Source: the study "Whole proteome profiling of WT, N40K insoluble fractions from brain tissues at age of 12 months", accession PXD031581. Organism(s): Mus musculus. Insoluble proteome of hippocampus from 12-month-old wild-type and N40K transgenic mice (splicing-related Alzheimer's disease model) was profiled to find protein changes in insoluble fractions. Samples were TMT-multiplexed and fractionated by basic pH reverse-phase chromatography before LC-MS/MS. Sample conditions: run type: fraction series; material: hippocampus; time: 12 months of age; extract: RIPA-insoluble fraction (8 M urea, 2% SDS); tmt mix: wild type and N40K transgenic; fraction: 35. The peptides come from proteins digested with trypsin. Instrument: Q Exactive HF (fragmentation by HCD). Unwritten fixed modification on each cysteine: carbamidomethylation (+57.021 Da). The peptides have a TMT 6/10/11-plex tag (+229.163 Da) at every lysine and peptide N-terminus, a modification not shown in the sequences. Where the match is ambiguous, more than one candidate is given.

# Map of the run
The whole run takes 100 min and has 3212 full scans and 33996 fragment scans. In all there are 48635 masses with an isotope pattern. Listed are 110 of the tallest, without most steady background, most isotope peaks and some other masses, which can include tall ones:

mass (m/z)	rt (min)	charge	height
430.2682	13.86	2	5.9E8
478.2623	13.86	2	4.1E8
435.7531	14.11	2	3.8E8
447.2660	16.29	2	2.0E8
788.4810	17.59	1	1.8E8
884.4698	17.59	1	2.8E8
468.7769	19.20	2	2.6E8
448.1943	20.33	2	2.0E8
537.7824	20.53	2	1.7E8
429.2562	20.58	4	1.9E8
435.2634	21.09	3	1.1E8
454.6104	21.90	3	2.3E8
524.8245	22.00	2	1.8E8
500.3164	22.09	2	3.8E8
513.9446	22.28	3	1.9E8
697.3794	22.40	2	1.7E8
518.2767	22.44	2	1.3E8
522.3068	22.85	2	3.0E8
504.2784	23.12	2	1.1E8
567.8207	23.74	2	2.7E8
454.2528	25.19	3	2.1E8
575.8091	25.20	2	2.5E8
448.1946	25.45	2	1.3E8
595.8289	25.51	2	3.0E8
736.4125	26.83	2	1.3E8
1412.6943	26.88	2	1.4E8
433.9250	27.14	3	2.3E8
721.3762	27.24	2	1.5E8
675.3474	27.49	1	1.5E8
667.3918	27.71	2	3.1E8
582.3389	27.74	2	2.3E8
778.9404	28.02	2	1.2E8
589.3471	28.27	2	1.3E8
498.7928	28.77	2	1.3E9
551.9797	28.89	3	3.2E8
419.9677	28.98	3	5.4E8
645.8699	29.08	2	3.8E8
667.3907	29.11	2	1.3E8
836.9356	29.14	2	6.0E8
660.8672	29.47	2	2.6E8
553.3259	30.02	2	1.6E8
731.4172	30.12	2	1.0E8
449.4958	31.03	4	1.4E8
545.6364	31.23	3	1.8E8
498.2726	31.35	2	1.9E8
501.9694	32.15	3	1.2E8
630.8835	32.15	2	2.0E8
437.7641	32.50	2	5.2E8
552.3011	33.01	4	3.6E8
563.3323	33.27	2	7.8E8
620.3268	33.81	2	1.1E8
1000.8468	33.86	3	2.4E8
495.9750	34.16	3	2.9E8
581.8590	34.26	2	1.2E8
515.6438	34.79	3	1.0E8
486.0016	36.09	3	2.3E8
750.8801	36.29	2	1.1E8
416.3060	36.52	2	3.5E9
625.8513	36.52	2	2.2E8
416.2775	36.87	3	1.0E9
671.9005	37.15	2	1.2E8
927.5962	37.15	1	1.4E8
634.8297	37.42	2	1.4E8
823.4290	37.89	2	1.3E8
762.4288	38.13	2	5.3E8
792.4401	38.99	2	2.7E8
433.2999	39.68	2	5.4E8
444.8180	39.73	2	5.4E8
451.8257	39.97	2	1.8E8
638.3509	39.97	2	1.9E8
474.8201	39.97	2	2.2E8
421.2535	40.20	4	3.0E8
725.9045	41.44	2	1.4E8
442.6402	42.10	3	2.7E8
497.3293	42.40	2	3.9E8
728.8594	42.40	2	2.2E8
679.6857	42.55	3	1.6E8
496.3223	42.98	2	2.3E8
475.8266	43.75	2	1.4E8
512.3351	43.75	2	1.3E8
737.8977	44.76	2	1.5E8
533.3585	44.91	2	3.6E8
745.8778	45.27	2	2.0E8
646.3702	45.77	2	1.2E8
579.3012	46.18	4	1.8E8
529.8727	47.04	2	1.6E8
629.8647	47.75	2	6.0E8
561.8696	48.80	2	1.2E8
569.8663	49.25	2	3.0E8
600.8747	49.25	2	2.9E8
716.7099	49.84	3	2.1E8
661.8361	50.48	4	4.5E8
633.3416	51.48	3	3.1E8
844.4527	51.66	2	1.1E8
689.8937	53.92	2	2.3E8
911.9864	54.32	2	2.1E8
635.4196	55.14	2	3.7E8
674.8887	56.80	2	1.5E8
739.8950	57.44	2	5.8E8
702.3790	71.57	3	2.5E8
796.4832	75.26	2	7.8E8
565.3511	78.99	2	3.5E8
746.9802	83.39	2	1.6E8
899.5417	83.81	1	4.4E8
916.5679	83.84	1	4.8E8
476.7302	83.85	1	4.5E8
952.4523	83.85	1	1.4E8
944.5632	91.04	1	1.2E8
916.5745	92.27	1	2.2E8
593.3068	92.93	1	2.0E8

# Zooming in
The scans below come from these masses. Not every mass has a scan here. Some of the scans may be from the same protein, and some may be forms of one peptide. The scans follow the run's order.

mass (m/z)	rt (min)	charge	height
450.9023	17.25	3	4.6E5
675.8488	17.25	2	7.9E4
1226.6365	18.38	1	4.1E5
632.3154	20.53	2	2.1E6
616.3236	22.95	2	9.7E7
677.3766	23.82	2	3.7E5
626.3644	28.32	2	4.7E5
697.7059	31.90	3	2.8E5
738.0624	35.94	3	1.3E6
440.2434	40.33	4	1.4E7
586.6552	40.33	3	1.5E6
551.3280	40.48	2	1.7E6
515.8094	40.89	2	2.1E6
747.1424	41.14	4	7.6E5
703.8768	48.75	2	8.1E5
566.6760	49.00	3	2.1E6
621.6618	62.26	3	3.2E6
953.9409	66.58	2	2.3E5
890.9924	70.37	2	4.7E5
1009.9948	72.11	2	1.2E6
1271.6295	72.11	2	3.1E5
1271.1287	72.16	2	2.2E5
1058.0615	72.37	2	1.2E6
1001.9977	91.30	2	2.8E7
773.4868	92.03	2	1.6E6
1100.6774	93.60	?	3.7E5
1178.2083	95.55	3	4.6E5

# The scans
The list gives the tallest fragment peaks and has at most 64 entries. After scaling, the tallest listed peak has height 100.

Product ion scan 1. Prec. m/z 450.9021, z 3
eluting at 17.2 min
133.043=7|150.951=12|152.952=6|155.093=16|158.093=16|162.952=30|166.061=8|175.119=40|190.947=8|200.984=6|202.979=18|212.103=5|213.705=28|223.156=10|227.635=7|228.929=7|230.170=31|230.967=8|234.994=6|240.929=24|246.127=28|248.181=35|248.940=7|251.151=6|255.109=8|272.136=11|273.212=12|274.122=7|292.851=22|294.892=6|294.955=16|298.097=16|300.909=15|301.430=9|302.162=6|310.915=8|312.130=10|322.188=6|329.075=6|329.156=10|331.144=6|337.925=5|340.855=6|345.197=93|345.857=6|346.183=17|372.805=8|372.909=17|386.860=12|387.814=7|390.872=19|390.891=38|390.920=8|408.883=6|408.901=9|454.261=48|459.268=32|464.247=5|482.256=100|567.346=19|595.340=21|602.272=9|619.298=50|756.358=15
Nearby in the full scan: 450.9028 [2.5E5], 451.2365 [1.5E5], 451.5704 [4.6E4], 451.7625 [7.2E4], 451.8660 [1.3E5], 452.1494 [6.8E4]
Ions assigned: y1 (175.119), y3 (346.183), y4 (459.268), y5 (619.298), y6 (756.358), b1 (345.197), b2 (482.256), b3 (595.340), y1-NH3 (158.093), y2-NH3 (272.136), y3-NH3 (329.156), y5-NH3 (602.272), b2-H2O (464.247), a2 (454.261), a3 (567.346), int HI-CO (223.156), int CL-CO (246.127), int HI (251.151), int CL (274.122), int HC (298.097), int CLG (331.144), imm C(cam) (133.043), whole tag (230.170)
Peptide: DHIHCLGNR
Est. probability: 0.99

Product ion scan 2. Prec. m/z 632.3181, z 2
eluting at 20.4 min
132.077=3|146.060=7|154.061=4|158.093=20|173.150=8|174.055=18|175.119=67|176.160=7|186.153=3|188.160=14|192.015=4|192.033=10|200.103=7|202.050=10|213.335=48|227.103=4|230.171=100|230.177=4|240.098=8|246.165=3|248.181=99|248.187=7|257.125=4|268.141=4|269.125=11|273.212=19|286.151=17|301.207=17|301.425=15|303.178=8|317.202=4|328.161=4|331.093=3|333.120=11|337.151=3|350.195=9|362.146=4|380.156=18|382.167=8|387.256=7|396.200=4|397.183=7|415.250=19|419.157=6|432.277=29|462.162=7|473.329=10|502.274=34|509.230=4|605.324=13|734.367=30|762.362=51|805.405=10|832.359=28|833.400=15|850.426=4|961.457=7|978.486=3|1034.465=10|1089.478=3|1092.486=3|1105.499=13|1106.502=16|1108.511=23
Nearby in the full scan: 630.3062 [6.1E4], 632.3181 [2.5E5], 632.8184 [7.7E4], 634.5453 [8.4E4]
Ions assigned: y1 (175.119), y2 (303.178), y4 (502.274), b1 (301.207), b2 (415.250), b4 (762.362), b5 (833.400), b6 (961.457), y1-NH3 (158.093), y2-NH3 (286.151), y6-NH3 (832.359), a1 (273.212), a2 (387.256), a3 (605.324), a4 (734.367), a5 (805.405), int AQQ (328.161), int W(diox)EA (419.157), int NW(diox)E (462.162), whole tag (230.171)
Peptide: ANW(diox)EAQQR
Est. probability: 0.90

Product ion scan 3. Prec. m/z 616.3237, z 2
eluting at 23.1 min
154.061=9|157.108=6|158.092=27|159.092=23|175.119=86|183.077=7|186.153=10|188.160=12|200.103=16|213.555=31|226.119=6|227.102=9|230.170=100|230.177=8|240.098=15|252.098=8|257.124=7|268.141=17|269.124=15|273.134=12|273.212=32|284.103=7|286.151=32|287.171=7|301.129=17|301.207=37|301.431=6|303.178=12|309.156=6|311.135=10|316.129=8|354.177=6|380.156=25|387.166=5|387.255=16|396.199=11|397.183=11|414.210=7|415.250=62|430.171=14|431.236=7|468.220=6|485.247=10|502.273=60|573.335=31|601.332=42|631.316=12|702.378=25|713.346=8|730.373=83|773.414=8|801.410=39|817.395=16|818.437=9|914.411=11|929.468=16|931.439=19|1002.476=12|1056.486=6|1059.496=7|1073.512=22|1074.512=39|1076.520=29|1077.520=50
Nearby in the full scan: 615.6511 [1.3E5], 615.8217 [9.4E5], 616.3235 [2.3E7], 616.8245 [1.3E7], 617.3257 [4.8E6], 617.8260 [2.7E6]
Relative to scan 2, this peptide measures about 31.99 Da lighter. Shared peaks include that scan's b1, b2, y1, y2 and y4. Shifted by that mass: scan 2's b4 to 730.373, b5 to 801.410, b6 to 929.468.
Ions assigned: y1 (175.119), y2 (303.178), y3 (431.236), y4 (502.273), y5 (631.316), y6 (817.395), y7 (931.439), b1 (301.207), b2 (415.250), b3 (601.332), b4 (730.373), b5 (801.410), b6 (929.468), y1-H2O (157.108), y1-NH3 (158.092), y2-NH3 (286.151), y3-NH3 (414.210), y4-NH3 (485.247), y7-NH3 (914.411), b4-NH3 (713.346), a1 (273.212), a2 (387.255), a3 (573.335), a4 (702.378), a5 (773.414), int AQ (200.103), int QQ (257.124), int NW-CO (273.134), int NW (301.129), int WE (316.129), int WEA (387.166), int NWE (430.171), imm W (159.092), whole tag (230.170)
Peptide: ANWEAQQR
Est. probability: 0.99

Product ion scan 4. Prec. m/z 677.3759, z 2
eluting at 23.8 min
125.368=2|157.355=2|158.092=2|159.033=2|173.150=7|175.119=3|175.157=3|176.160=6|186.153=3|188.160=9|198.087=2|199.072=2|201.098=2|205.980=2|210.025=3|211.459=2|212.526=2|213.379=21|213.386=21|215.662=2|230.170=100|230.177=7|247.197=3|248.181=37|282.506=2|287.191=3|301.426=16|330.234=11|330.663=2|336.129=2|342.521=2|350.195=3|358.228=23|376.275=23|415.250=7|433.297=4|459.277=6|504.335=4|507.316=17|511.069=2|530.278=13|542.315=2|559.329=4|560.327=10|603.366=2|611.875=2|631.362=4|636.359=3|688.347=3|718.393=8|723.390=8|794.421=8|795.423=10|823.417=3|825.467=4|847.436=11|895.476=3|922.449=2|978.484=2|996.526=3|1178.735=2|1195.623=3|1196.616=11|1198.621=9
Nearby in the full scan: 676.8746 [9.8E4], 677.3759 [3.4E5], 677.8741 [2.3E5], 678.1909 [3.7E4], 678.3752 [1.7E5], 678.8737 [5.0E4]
Ions assigned: y1 (376.275), y2 (507.316), y3 (636.359), y4 (723.390), y5 (794.421), y6 (895.476), y7 (996.526), b1 (358.228), b2 (459.277), b3 (560.327), b4 (631.362), b5 (718.393), b6 (847.436), b7 (978.484), b3-H2O (542.315), a1 (330.234), a4 (603.366), whole tag (230.170)
Peptide: QTTASEMK
Est. probability: 0.99
Probably co-isolated: GQDASYAGK/2 at m/z 677.87, with b2 (415.250), y2 (433.297), y3 (504.335), b3 (530.278), b5 (688.347), y6 (825.467), b7 (922.449)

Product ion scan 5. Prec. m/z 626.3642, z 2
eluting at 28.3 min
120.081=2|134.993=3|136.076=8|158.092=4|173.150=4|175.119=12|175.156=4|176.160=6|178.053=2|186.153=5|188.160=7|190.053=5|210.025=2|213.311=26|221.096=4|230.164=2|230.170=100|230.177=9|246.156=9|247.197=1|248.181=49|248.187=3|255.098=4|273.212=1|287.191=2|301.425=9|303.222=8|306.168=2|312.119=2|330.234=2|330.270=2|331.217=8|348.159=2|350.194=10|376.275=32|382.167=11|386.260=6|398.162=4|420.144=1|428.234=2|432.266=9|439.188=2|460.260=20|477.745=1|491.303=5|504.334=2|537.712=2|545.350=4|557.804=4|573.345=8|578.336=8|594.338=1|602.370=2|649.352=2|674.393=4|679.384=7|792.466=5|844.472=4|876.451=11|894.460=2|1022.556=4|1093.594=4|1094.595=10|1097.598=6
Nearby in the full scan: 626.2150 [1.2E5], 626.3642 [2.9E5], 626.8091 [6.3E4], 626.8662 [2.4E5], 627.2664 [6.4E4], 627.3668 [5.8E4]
Ions assigned: y1 (376.275), y2 (491.303), y3 (578.336), y4 (679.384), y5 (792.466), b1 (331.217), b2 (460.260), b3 (573.345), b4 (674.393), b6 (876.451), a1 (303.222), a2 (432.266), a3 (545.350), whole tag (230.170)
Peptide: TELTSDK
Est. probability: 0.99

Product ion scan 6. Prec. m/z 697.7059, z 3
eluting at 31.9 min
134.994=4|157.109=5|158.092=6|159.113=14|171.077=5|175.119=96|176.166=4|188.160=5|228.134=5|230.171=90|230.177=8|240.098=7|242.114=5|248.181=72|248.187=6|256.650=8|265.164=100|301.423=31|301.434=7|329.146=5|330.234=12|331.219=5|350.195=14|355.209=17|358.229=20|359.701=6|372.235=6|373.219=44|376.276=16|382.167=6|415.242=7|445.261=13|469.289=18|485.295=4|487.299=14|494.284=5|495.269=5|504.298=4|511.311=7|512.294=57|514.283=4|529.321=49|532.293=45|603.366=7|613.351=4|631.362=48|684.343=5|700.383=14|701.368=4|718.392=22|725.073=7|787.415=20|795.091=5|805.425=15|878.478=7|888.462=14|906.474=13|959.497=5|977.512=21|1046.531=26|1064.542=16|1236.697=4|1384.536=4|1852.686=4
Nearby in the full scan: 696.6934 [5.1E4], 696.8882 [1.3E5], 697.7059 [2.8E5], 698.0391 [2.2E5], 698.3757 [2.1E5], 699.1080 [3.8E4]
Ions assigned: y1 (175.119), y2 (331.219), y4 (529.321), y4++ (265.164), y6 (701.368), y9++ (514.283), b1 (358.229), b2 (445.261), b3 (532.293), b4 (631.362), b5 (718.392), b6 (805.425), b7 (906.474), b8 (977.512), b9 (1064.542), y1-H2O (157.109), y1-NH3 (158.092), y3-NH3 (415.242), y4-H2O (511.311), y4-NH3 (512.294), y4-NH3++ (256.650), y6-NH3 (684.343), b4-H2O (613.351), b5-H2O (700.383), b6-H2O (787.415), b7-H2O (888.462), b8-H2O (959.497), b9-H2O (1046.531), a1 (330.234), a3 (504.298), a4 (603.366), a7 (878.478), int NL (228.134), int PTR (355.209), whole tag (230.171)
Peptide: QSSVSSTASVNLGDPTRR
Est. probability: 0.99

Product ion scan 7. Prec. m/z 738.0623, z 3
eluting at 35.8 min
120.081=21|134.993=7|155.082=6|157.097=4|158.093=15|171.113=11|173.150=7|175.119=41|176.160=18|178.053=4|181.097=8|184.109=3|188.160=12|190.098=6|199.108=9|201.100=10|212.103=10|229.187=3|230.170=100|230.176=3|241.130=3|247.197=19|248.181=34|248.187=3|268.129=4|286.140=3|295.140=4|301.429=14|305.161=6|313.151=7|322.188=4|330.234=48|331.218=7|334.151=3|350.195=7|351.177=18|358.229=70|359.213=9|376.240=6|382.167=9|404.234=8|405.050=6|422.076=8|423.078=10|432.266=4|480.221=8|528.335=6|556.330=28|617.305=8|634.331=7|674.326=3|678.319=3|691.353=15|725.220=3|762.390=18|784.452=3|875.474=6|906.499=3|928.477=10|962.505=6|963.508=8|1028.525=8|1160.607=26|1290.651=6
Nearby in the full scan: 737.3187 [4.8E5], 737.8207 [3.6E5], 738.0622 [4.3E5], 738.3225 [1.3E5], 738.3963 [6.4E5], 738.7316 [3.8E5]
Ions assigned: y1 (175.119), y2 (322.188), y5 (634.331), y6 (691.353), y7 (762.390), y8 (875.474), y9 (962.505), y11 (1160.607), b1 (358.229), b3 (556.330), y1-NH3 (158.093), y2-NH3 (305.161), y5-NH3 (617.305), y6-NH3 (674.326), b6-NH3 (906.499), a1 (330.234), a3 (528.335), int GP (155.082), int PT-CO (171.113), int PT-H2O (181.097), int PN-CO (184.109), int PT (199.108), int PN (212.103), int PTS-H2O (268.129), int PTS (286.140), int TPN-H2O (295.140), int TPN (313.151), imm F (120.081), whole tag (230.170)
Peptide: QPTPNREPTSLAGPSQFR
Est. probability: 0.99

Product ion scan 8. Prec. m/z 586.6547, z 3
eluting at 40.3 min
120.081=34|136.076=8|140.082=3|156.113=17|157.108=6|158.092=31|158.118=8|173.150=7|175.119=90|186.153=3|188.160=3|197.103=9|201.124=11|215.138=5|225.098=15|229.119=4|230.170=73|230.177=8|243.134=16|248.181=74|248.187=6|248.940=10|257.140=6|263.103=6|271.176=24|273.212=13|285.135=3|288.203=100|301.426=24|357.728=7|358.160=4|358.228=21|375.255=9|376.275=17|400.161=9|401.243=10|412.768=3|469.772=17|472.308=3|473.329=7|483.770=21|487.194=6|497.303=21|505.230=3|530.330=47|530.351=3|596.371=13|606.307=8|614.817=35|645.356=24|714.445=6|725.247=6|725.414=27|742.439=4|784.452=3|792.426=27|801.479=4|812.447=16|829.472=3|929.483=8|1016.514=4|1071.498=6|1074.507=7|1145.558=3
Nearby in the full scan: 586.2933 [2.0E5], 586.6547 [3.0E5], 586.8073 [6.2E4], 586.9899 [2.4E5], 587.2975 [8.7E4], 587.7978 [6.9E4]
Ions assigned: y1 (175.119), y2 (288.203), y4 (530.330), y5 (645.356), y6 (792.426), y7 (929.483), y8 (1016.514), y9 (1145.558), b1 (358.228), b4 (742.439), b5 (829.472), b6++ (483.770), b8++ (614.817), y1-H2O (157.108), y1-NH3 (158.092), y2-NH3 (271.176), b2-NH3 (497.303), b3-NH3 (596.371), b4-NH3 (725.414), b5-NH3 (812.447), b8-NH3++ (606.307), a4 (714.445), a5 (801.479), int SH-CO (197.103), int VE-CO (201.124), int LE-CO (215.138), int SH (225.098), int VE (229.119), int LE (243.134), int HF-CO (257.140), int FD (263.103), int HF (285.135), int DLE (358.160), int HFD (400.161), int SHFD (487.194), int FDLE (505.230), imm F (120.081), whole tag (230.170)
Peptide: QRVESHFDLELR
Est. probability: 0.99

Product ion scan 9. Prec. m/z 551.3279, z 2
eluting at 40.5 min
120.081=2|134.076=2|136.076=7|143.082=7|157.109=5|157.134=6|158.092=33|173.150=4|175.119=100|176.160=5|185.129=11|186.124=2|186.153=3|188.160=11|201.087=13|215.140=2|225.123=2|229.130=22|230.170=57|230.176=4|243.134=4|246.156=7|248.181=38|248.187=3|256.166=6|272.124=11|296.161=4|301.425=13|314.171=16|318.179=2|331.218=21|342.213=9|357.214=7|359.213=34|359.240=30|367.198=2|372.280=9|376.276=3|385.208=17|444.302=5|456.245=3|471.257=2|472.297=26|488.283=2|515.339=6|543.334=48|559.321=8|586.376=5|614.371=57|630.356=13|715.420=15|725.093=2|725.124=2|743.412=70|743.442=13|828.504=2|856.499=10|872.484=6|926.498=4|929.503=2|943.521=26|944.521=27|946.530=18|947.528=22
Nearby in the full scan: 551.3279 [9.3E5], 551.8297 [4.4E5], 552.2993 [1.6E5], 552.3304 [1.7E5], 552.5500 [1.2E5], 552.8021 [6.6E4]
Ions assigned: y1 (175.119), y2 (246.156), y3 (359.240), y4 (488.283), y5 (559.321), y6 (630.356), y7 (743.442), b1 (359.213), b2 (472.297), b3 (543.334), b4 (614.371), b5 (743.412), b6 (856.499), y1-H2O (157.109), y1-NH3 (158.092), y2-NH3 (229.130), y3-NH3 (342.213), y4-NH3 (471.257), a1 (331.218), a2 (444.302), a3 (515.339), a4 (586.376), a5 (715.420), a6 (828.504), int AA (143.082), int LA-CO (157.134), int LA (185.129), int AE (201.087), int EL-CO (215.140), int EL-H2O (225.123), int EL (243.134), int LAA (256.166), int AAE (272.124), int AEL-H2O (296.161), int AEL (314.171), int LAAE (385.208), whole tag (230.170)
Peptide: ELAAELAR
Est. probability: 0.99

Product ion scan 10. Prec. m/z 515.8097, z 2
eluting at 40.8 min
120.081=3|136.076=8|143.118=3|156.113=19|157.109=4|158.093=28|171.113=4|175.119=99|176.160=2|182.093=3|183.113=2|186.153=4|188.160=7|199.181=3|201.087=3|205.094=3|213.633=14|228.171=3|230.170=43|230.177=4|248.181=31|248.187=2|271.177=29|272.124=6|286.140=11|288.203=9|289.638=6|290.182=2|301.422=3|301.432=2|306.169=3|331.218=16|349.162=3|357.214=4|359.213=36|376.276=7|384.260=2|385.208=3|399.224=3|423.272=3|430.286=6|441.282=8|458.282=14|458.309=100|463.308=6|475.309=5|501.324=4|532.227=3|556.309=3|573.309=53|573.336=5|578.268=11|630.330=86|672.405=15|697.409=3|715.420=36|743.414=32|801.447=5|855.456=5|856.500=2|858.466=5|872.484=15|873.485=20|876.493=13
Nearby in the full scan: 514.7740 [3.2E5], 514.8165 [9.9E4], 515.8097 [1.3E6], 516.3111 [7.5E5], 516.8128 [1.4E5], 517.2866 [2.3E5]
Ions assigned: y1 (175.119), y2 (288.203), y4 (458.309), y5 (573.336), y6 (672.405), b1 (359.213), b2 (458.282), b3 (573.309), b4 (630.330), b5 (743.414), b6 (856.500), y1-H2O (157.109), y1-NH3 (158.093), y2-NH3 (271.177), y3-NH3 (384.260), y4-NH3 (441.282), y5-NH3 (556.309), a1 (331.218), a2 (430.286), a5 (715.420), int GL-CO (143.118), int GL (171.113), int VDG (272.124), int DGL (286.140), int VDGL (385.208), int DGLL (399.224), whole tag (230.170)
Peptide: EVDGLLR
Est. probability: 0.99

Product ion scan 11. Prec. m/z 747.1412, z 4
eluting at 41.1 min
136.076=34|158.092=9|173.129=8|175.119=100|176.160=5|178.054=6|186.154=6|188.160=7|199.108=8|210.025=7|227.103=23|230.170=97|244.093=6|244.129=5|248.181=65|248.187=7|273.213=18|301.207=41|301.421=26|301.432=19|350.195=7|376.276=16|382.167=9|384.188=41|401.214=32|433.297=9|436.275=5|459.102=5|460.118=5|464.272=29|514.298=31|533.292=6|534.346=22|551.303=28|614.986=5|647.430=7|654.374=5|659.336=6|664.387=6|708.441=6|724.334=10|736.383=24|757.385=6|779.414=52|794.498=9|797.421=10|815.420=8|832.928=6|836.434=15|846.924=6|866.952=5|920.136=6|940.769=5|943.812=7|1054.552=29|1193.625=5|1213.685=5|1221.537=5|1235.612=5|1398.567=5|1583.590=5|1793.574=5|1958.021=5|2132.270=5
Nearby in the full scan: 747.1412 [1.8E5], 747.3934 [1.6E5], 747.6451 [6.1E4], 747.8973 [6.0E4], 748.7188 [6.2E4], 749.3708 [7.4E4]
Ions assigned: y1 (175.119), y3 (401.214), y4 (514.298), y6 (757.385), y9 (1054.552), y14++ (797.421), b1 (301.207), b2 (464.272), b3 (551.303), b4 (664.387), b5 (779.414), b6 (836.434), b10 (1235.612), y1-NH3 (158.092), y3-NH3 (384.188), y10-NH3 (1193.625), y15-NH3++ (866.952), b3-H2O (533.292), a1 (273.213), a2 (436.275), int PE-CO (199.108), int PE (227.103), int NE (244.093), imm Y (136.076), whole tag (230.170)
Peptide: AYSIDGPNTSRPQSARPSINEIPER at M+1
Est. probability: 0.95

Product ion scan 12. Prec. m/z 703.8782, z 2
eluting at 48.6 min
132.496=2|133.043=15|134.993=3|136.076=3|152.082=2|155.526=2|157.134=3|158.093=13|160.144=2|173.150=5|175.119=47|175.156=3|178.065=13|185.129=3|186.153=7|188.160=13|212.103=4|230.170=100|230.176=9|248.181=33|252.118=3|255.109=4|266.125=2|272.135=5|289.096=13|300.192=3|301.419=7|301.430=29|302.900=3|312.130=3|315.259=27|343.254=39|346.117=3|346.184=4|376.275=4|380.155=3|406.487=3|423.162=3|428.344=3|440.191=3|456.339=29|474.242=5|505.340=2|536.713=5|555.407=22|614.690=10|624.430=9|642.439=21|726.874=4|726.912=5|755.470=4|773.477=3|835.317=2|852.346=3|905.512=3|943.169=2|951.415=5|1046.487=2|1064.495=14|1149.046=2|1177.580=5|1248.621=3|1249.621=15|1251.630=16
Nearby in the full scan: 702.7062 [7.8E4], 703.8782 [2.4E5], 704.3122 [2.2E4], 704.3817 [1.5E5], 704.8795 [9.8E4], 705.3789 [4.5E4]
Ions assigned: y1 (175.119), y3 (346.184), y4 (474.242), y7 (852.346), y8 (951.415), y9 (1064.495), b1 (343.254), b2 (456.339), b3 (555.407), b4 (642.439), b5 (773.477), y1-NH3 (158.093), y2-NH3 (272.135), y7-NH3 (835.317), y9-H2O (1046.487), b4-H2O (624.430), b5-H2O (755.470), a1 (315.259), a2 (428.344), int CQ (289.096), int LVS (300.192), int CQG (346.117), imm C(cam) (133.043), whole tag (230.170)
Peptide: LLVSMCQGNR
Est. probability: 0.99

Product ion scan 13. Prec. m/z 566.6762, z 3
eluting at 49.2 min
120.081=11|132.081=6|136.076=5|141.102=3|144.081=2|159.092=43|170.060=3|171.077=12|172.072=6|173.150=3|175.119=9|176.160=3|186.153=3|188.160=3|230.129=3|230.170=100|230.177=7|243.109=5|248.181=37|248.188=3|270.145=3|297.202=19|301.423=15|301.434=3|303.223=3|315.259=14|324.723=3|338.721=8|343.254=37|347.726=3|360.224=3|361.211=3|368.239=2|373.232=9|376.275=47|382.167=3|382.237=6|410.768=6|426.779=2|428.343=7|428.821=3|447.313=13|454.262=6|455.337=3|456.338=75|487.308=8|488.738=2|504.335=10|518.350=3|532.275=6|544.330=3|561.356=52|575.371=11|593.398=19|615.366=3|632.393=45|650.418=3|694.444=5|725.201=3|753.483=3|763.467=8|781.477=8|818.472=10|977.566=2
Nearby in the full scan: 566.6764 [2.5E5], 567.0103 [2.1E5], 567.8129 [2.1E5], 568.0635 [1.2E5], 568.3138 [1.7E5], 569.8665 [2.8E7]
Ions assigned: y1 (376.275), y2 (504.335), y3 (561.356), y4 (632.393), y5 (818.472), b1 (343.254), b2 (456.338), b3 (593.398), b3++ (297.202), b4 (694.444), b4++ (347.726), b5 (781.477), y2-NH3 (487.308), y3-NH3 (544.330), y4-NH3 (615.366), b4-H2O++ (338.721), b5-H2O (763.467), b5-H2O++ (382.237), a1 (315.259), a2 (428.343), a5 (753.483), imm W (159.092), whole tag (230.170)
Peptide: IIHTSVWAGQK
Est. probability: 0.99

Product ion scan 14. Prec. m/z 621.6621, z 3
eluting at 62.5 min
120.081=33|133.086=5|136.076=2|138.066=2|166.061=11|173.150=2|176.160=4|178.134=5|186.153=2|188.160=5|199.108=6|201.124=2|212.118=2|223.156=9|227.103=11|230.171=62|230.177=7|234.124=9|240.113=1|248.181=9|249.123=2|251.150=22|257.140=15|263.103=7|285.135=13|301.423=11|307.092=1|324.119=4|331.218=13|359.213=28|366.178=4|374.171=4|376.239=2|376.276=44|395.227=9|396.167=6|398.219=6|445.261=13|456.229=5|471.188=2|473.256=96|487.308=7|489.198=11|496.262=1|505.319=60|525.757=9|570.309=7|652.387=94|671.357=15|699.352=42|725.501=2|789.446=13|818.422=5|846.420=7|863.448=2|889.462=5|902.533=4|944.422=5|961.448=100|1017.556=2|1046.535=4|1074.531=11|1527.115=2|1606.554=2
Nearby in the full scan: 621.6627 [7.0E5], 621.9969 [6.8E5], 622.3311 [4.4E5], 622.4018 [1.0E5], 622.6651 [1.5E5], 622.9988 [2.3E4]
Ions assigned: y1 (376.276), y2 (505.319), y3 (652.387), y4 (789.446), y4++ (395.227), y5 (902.533), y6 (1017.556), b1 (359.213), b2 (473.256), b3 (570.309), b4 (699.352), b5 (846.420), b6 (961.448), b7 (1074.531), y2-H2O (487.308), b2-NH3 (456.229), b6-NH3 (944.422), a1 (331.218), a2 (445.261), a4 (671.357), a5 (818.422), a7 (1046.535), int PE-CO (199.108), int LH-CO (223.156), int PE (227.103), int LH (251.150), int HF-CO (257.140), int FD (263.103), int HF (285.135), int DLH (366.178), int PEF (374.171), int LHF (398.219), int PEFD (489.198), imm F (120.081), whole tag (230.171)
Peptide: ENPEFDLHFEK
Est. probability: 0.99

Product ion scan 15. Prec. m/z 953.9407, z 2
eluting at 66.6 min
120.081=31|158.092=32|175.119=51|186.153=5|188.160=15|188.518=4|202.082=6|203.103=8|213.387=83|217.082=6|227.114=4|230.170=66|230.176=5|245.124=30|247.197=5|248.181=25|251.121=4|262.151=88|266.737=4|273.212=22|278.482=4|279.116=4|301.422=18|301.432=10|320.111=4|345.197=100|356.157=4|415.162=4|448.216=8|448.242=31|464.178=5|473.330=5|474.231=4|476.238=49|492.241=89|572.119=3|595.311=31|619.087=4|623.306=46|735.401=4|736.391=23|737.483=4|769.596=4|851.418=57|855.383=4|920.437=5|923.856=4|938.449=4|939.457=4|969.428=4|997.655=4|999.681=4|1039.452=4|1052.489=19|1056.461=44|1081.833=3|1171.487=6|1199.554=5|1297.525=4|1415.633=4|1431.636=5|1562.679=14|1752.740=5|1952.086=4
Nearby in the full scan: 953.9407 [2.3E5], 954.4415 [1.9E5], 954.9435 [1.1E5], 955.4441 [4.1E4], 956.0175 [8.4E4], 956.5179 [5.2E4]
Ions assigned: y1 (175.119), y2 (262.151), y4 (492.241), y7 (855.383), y8 (969.428), y9 (1056.461), y10 (1171.487), y12 (1431.636), y13 (1562.679), b1 (345.197), b2 (476.238), b3 (623.306), b4 (736.391), b5 (851.418), b6 (938.449), b7 (1052.489), b8 (1199.554), b10 (1415.633), y1-NH3 (158.092), y2-NH3 (245.124), y4-H2O (474.231), b6-H2O (920.437), a2 (448.242), a3 (595.311), int SN (202.082), int TD (217.082), int MF-CO (251.121), int MF (279.116), int DSNF (464.178), imm F (120.081), whole tag (230.170), b6 M+1 (939.457)
Peptide: DMFLDSNFTDTESR
Est. probability: 0.99

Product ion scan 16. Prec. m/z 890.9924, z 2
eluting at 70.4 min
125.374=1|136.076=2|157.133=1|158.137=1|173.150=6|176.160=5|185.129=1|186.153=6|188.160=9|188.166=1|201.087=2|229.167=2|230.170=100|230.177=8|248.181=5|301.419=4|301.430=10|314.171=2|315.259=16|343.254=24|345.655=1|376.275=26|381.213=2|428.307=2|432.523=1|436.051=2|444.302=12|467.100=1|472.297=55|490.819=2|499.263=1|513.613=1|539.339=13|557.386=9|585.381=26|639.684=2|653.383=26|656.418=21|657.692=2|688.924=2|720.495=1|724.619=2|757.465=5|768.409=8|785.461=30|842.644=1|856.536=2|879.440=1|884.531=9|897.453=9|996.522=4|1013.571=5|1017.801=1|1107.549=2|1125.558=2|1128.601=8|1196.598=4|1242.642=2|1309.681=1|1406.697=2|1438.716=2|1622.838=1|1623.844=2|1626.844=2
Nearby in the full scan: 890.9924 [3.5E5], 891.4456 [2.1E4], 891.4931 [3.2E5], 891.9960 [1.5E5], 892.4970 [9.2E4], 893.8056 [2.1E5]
Ions assigned: y1 (376.275), y2 (539.339), y3 (653.383), y4 (768.409), y5 (897.453), y6 (996.522), y7 (1125.558), y8 (1196.598), y9 (1309.681), y10 (1438.716), b1 (343.254), b2 (472.297), b3 (585.381), b4 (656.418), b5 (785.461), b6 (884.531), b7 (1013.571), b8 (1128.601), b9 (1242.642), y5-H2O (879.440), y7-H2O (1107.549), a1 (315.259), a2 (444.302), a3 (557.386), a5 (757.465), a6 (856.536), int LA-CO (157.133), int LA (185.129), int AE (201.087), int ELA (314.171), imm Y (136.076), whole tag (230.170)
Peptide: LELAEVEDNYK
Est. probability: 0.99

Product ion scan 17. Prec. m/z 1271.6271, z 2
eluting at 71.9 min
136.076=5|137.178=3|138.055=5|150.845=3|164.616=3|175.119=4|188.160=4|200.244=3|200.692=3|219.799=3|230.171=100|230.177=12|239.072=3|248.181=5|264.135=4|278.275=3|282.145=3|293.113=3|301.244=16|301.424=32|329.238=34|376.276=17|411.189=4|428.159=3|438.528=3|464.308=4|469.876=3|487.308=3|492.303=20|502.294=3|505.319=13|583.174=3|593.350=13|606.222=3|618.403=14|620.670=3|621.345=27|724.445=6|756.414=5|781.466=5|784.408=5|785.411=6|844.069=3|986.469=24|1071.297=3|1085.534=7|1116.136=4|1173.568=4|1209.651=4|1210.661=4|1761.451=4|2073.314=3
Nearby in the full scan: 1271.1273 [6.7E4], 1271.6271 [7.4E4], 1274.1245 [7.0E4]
Ions assigned: y1 (376.276), y2 (505.319), y3 (618.403), y4 (781.466), y8 (1209.651), b1 (329.238), b2 (492.303), b3 (621.345), b4 (784.408), b6 (986.469), b7 (1085.534), y2-H2O (487.308), a1 (301.244), a2 (464.308), a3 (593.350), a4 (756.414), int YE (293.113), imm Y (136.076), whole tag (230.171), b4 M+1 (785.411), y8 M+1 (1210.661)
Peptide: VYEYSDVSCPTTEYLEK at M+1
Est. probability: 0.99

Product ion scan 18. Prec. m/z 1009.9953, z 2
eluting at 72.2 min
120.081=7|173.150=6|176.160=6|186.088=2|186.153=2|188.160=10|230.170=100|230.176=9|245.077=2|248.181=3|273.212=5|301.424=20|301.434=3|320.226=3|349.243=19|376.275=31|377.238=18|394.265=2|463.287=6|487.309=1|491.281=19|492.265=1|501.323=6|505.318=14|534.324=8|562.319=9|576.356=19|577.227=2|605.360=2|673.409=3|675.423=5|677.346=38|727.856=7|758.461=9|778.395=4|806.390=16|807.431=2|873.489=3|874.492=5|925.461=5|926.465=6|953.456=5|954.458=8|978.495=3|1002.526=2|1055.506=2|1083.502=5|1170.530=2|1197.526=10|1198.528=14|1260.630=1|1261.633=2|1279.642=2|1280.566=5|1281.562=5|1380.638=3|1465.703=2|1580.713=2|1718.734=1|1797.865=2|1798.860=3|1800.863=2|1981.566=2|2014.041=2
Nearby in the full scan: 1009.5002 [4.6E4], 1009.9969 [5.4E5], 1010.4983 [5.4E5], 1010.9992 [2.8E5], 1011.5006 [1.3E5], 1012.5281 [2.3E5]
Ions assigned: y1 (376.275), y2 (505.318), y3 (576.356), y4 (675.423), b1 (377.238), b2 (491.281), b3 (562.319), b4 (677.346), b5 (806.390), b6 (953.456), b8 (1197.526), y2-H2O (487.309), y5-CH4SO (758.461), y6-CH4SO (873.489), y7-CH4SO (1002.526), b9-CH4SO (1280.566), a1 (349.243), a2 (463.287), a3 (534.324), a5 (778.395), a6 (925.461), int NA (186.088), int DE (245.077), imm F (120.081), whole tag (230.170), b8 M+1 (1198.528), b9-CH4SO M+1 (1281.562)
Peptide: FNADEFEDM(ox)VAEK
Est. probability: 0.99

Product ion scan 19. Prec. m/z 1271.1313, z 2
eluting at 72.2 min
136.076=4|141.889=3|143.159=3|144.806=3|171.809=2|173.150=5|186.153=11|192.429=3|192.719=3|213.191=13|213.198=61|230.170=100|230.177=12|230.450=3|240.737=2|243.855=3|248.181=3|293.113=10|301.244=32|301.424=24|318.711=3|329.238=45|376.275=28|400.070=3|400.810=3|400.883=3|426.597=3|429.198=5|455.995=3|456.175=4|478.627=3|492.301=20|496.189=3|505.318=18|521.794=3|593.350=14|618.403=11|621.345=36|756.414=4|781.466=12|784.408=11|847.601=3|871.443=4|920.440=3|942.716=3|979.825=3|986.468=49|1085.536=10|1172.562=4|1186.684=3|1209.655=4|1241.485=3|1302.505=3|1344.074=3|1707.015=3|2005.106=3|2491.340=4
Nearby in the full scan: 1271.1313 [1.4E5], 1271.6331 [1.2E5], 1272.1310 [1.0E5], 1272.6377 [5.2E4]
Ions assigned: y1 (376.275), y2 (505.318), y3 (618.403), y4 (781.466), y8 (1209.655), b1 (329.238), b2 (492.301), b3 (621.345), b4 (784.408), b5 (871.443), b6 (986.468), b7 (1085.536), b8 (1172.562), a1 (301.244), a3 (593.350), a4 (756.414), int YE (293.113), int PTTE (429.198), int YEY (456.175), imm Y (136.076), whole tag (230.170)
Peptide: VYEYSDVSCPTTEYLEK
Est. probability: 0.99

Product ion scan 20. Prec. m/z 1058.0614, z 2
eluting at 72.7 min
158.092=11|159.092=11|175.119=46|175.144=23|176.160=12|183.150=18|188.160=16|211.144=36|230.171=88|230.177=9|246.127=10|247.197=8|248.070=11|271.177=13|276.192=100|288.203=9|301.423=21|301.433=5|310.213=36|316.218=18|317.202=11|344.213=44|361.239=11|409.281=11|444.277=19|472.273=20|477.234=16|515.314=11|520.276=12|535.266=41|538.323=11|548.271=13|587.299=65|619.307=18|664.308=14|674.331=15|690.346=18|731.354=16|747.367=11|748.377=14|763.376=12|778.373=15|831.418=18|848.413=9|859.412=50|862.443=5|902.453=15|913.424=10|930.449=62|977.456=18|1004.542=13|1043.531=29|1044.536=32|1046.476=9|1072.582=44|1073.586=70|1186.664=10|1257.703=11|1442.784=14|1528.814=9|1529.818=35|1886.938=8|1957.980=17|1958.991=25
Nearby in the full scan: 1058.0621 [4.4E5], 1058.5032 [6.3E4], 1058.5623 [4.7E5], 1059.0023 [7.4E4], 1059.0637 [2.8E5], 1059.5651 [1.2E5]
Ions assigned: y1 (175.119), y2 (288.203), y4 (535.266), y5 (664.308), y6 (763.376), y7 (862.443), y9 (1072.582), y14 (1528.814), b1 (344.213), b2 (472.273), b3 (587.299), b4 (674.331), b5 (731.354), b6 (859.412), b7 (930.449), b8 (1043.531), y1-NH3 (158.092), y2-NH3 (271.177), b7-NH3 (913.424), a1 (316.218), a2 (444.277), a6 (831.418), a7 (902.453), int PLV (310.213), int PLVV (409.281), int PLVVE (538.323), whole tag (230.171), b8 M+1 (1044.536)
Peptide: NQDSGQAIPLVVESCIR
Est. probability: 0.99

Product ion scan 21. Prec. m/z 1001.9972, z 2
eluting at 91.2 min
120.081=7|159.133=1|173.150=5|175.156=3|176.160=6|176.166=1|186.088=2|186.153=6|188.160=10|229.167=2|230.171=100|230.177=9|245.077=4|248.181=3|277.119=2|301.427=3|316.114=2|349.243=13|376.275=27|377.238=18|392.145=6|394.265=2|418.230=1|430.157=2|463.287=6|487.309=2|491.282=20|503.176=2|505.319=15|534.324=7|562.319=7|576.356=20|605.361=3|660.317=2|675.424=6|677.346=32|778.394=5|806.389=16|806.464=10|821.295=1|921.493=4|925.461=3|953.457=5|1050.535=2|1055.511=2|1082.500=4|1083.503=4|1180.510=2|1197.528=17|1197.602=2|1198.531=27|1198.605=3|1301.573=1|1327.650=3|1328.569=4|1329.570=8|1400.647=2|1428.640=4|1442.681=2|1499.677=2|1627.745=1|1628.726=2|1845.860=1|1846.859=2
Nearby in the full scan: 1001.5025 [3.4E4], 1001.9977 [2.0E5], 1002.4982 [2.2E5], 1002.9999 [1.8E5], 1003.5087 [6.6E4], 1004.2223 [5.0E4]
Relative to scan 18, this peptide measures about 16.00 Da lighter. Recurring here: scan 18's b4, b5, b6, b8, y1, y2, y3 and y4.
Ions assigned: y1 (376.275), y2 (505.319), y3 (576.356), y4 (675.424), y5 (806.464), y6 (921.493), y7 (1050.535), y8 (1197.602), b1 (377.238), b2 (491.282), b3 (562.319), b4 (677.346), b5 (806.389), b6 (953.457), b7 (1082.500), b8 (1197.528), b9 (1328.569), y2-H2O (487.309), b4-NH3 (660.317), b8-NH3 (1180.510), a1 (349.243), a2 (463.287), a3 (534.324), a5 (778.394), a6 (925.461), int NA (186.088), int DE (245.077), int EF (277.119), int ADE (316.114), int DEF (392.145), int NADE (430.157), imm F (120.081), whole tag (230.171), b7 M+1 (1083.503)
Peptide: FNADEFEDMVAEK
Est. probability: 0.99

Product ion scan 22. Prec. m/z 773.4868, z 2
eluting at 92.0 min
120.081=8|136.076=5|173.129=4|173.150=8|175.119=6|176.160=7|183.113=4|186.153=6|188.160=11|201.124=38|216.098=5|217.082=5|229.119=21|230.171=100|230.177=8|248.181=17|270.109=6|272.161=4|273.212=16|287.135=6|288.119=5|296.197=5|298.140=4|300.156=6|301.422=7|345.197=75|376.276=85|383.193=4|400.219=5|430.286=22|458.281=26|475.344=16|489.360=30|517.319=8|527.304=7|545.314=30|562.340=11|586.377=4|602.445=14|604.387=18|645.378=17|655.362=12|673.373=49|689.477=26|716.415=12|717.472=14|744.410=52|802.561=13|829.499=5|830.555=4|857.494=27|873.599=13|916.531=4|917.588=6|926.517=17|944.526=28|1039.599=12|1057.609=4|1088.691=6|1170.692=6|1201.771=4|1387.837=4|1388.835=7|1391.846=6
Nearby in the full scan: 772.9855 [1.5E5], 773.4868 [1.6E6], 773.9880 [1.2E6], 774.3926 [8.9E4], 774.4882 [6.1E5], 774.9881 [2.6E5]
Ions assigned: y1 (376.276), y2 (489.360), y3 (602.445), y4 (689.477), y5 (802.561), y6 (873.599), y8 (1088.691), y9 (1201.771), b1 (345.197), b2 (458.281), b3 (545.314), b4 (673.373), b5 (744.410), b6 (857.494), b7 (944.526), b8 (1057.609), b9 (1170.692), b3-H2O (527.304), b4-H2O (655.362), b7-H2O (926.517), b8-H2O (1039.599), a2 (430.286), a3 (517.319), a4 (645.378), a5 (716.415), a6 (829.499), a7 (916.531), int LS-CO (173.129), int LS-H2O (183.113), int LS (201.124), int SQ (216.098), int ALS (272.161), int SQA (287.135), int LSQA (400.219), whole tag (230.171)
Peptide: DLSQALSLIK
Est. probability: 0.99

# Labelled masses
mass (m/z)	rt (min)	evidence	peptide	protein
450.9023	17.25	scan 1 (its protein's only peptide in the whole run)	DHIHCLGNR	Tm2d3 (rests on one peptide)
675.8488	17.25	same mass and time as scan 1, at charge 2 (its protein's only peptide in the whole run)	DHIHCLGNR	Tm2d3 (rests on one peptide)
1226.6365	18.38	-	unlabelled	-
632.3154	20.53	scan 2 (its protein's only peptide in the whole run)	ANW(diox)EAQQR	Septin7 (rests on one peptide)
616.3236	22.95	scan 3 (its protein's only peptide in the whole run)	ANWEAQQR	Septin7 (rests on one peptide)
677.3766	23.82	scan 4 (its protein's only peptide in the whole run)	QTTASEMK	Kics2 (rests on one peptide)
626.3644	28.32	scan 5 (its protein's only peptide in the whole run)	TELTSDK	Sdc2 (rests on one peptide)
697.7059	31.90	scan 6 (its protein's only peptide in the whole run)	QSSVSSTASVNLGDPTRR	Erbin (rests on one peptide)
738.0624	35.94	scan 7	QPTPNREPTSLAGPSQFR	Smtn
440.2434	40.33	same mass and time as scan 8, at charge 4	QRVESHFDLELR	Prpf8
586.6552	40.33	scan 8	QRVESHFDLELR	Prpf8
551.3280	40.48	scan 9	ELAAELAR	Map3k5
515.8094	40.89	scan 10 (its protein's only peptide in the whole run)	EVDGLLR	Arpc5l (or a close relative) (rests on one peptide)
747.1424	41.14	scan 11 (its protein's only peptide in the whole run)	AYSIDGPNTSRPQSARPSINEIPER at M+1	Erbin (rests on one peptide)
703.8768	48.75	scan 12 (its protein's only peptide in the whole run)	LLVSMCQGNR	Anxa7 (rests on one peptide)
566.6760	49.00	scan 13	IIHTSVWAGQK	Prpf8
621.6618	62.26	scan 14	ENPEFDLHFEK	Exoc1
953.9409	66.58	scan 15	DMFLDSNFTDTESR	Map3k5
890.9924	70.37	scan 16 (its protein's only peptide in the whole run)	LELAEVEDNYK	Tax1bp1 (rests on one peptide)
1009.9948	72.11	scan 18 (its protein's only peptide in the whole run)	FNADEFEDM(ox)VAEK	Rpl10 (rests on one peptide)
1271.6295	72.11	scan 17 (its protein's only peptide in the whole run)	VYEYSDVSCPTTEYLEK at M+1	Saxo2 (rests on one peptide)
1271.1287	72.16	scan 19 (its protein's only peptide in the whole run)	VYEYSDVSCPTTEYLEK	Saxo2 (rests on one peptide)
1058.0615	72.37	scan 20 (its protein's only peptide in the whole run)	NQDSGQAIPLVVESCIR	Srgap3 (rests on one peptide)
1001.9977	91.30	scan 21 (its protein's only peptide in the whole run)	FNADEFEDMVAEK	Rpl10 (rests on one peptide)
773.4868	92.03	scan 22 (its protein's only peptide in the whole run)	DLSQALSLIK	Arhgef18 (rests on one peptide)
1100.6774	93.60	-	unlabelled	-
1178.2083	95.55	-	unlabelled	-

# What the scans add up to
- Scans 6 and 11: 2 peptides of Erbin (Erbin, Q80TH2). These scans cover residues 1075-1092 and 1123-1147 of its 1402 residues.
- Scans 8 and 13: 2 peptides of Pre-mRNA-processing-splicing factor 8 (Prpf8, Q99PV0). These scans cover residues 675-686 and 1821-1831 of its 2335 residues.
- Scans 9 and 15: 2 peptides of Mitogen-activated protein kinase kinase kinase 5 (Map3k5, O35099). These scans cover residues 298-305 and 406-419 of its 1380 residues.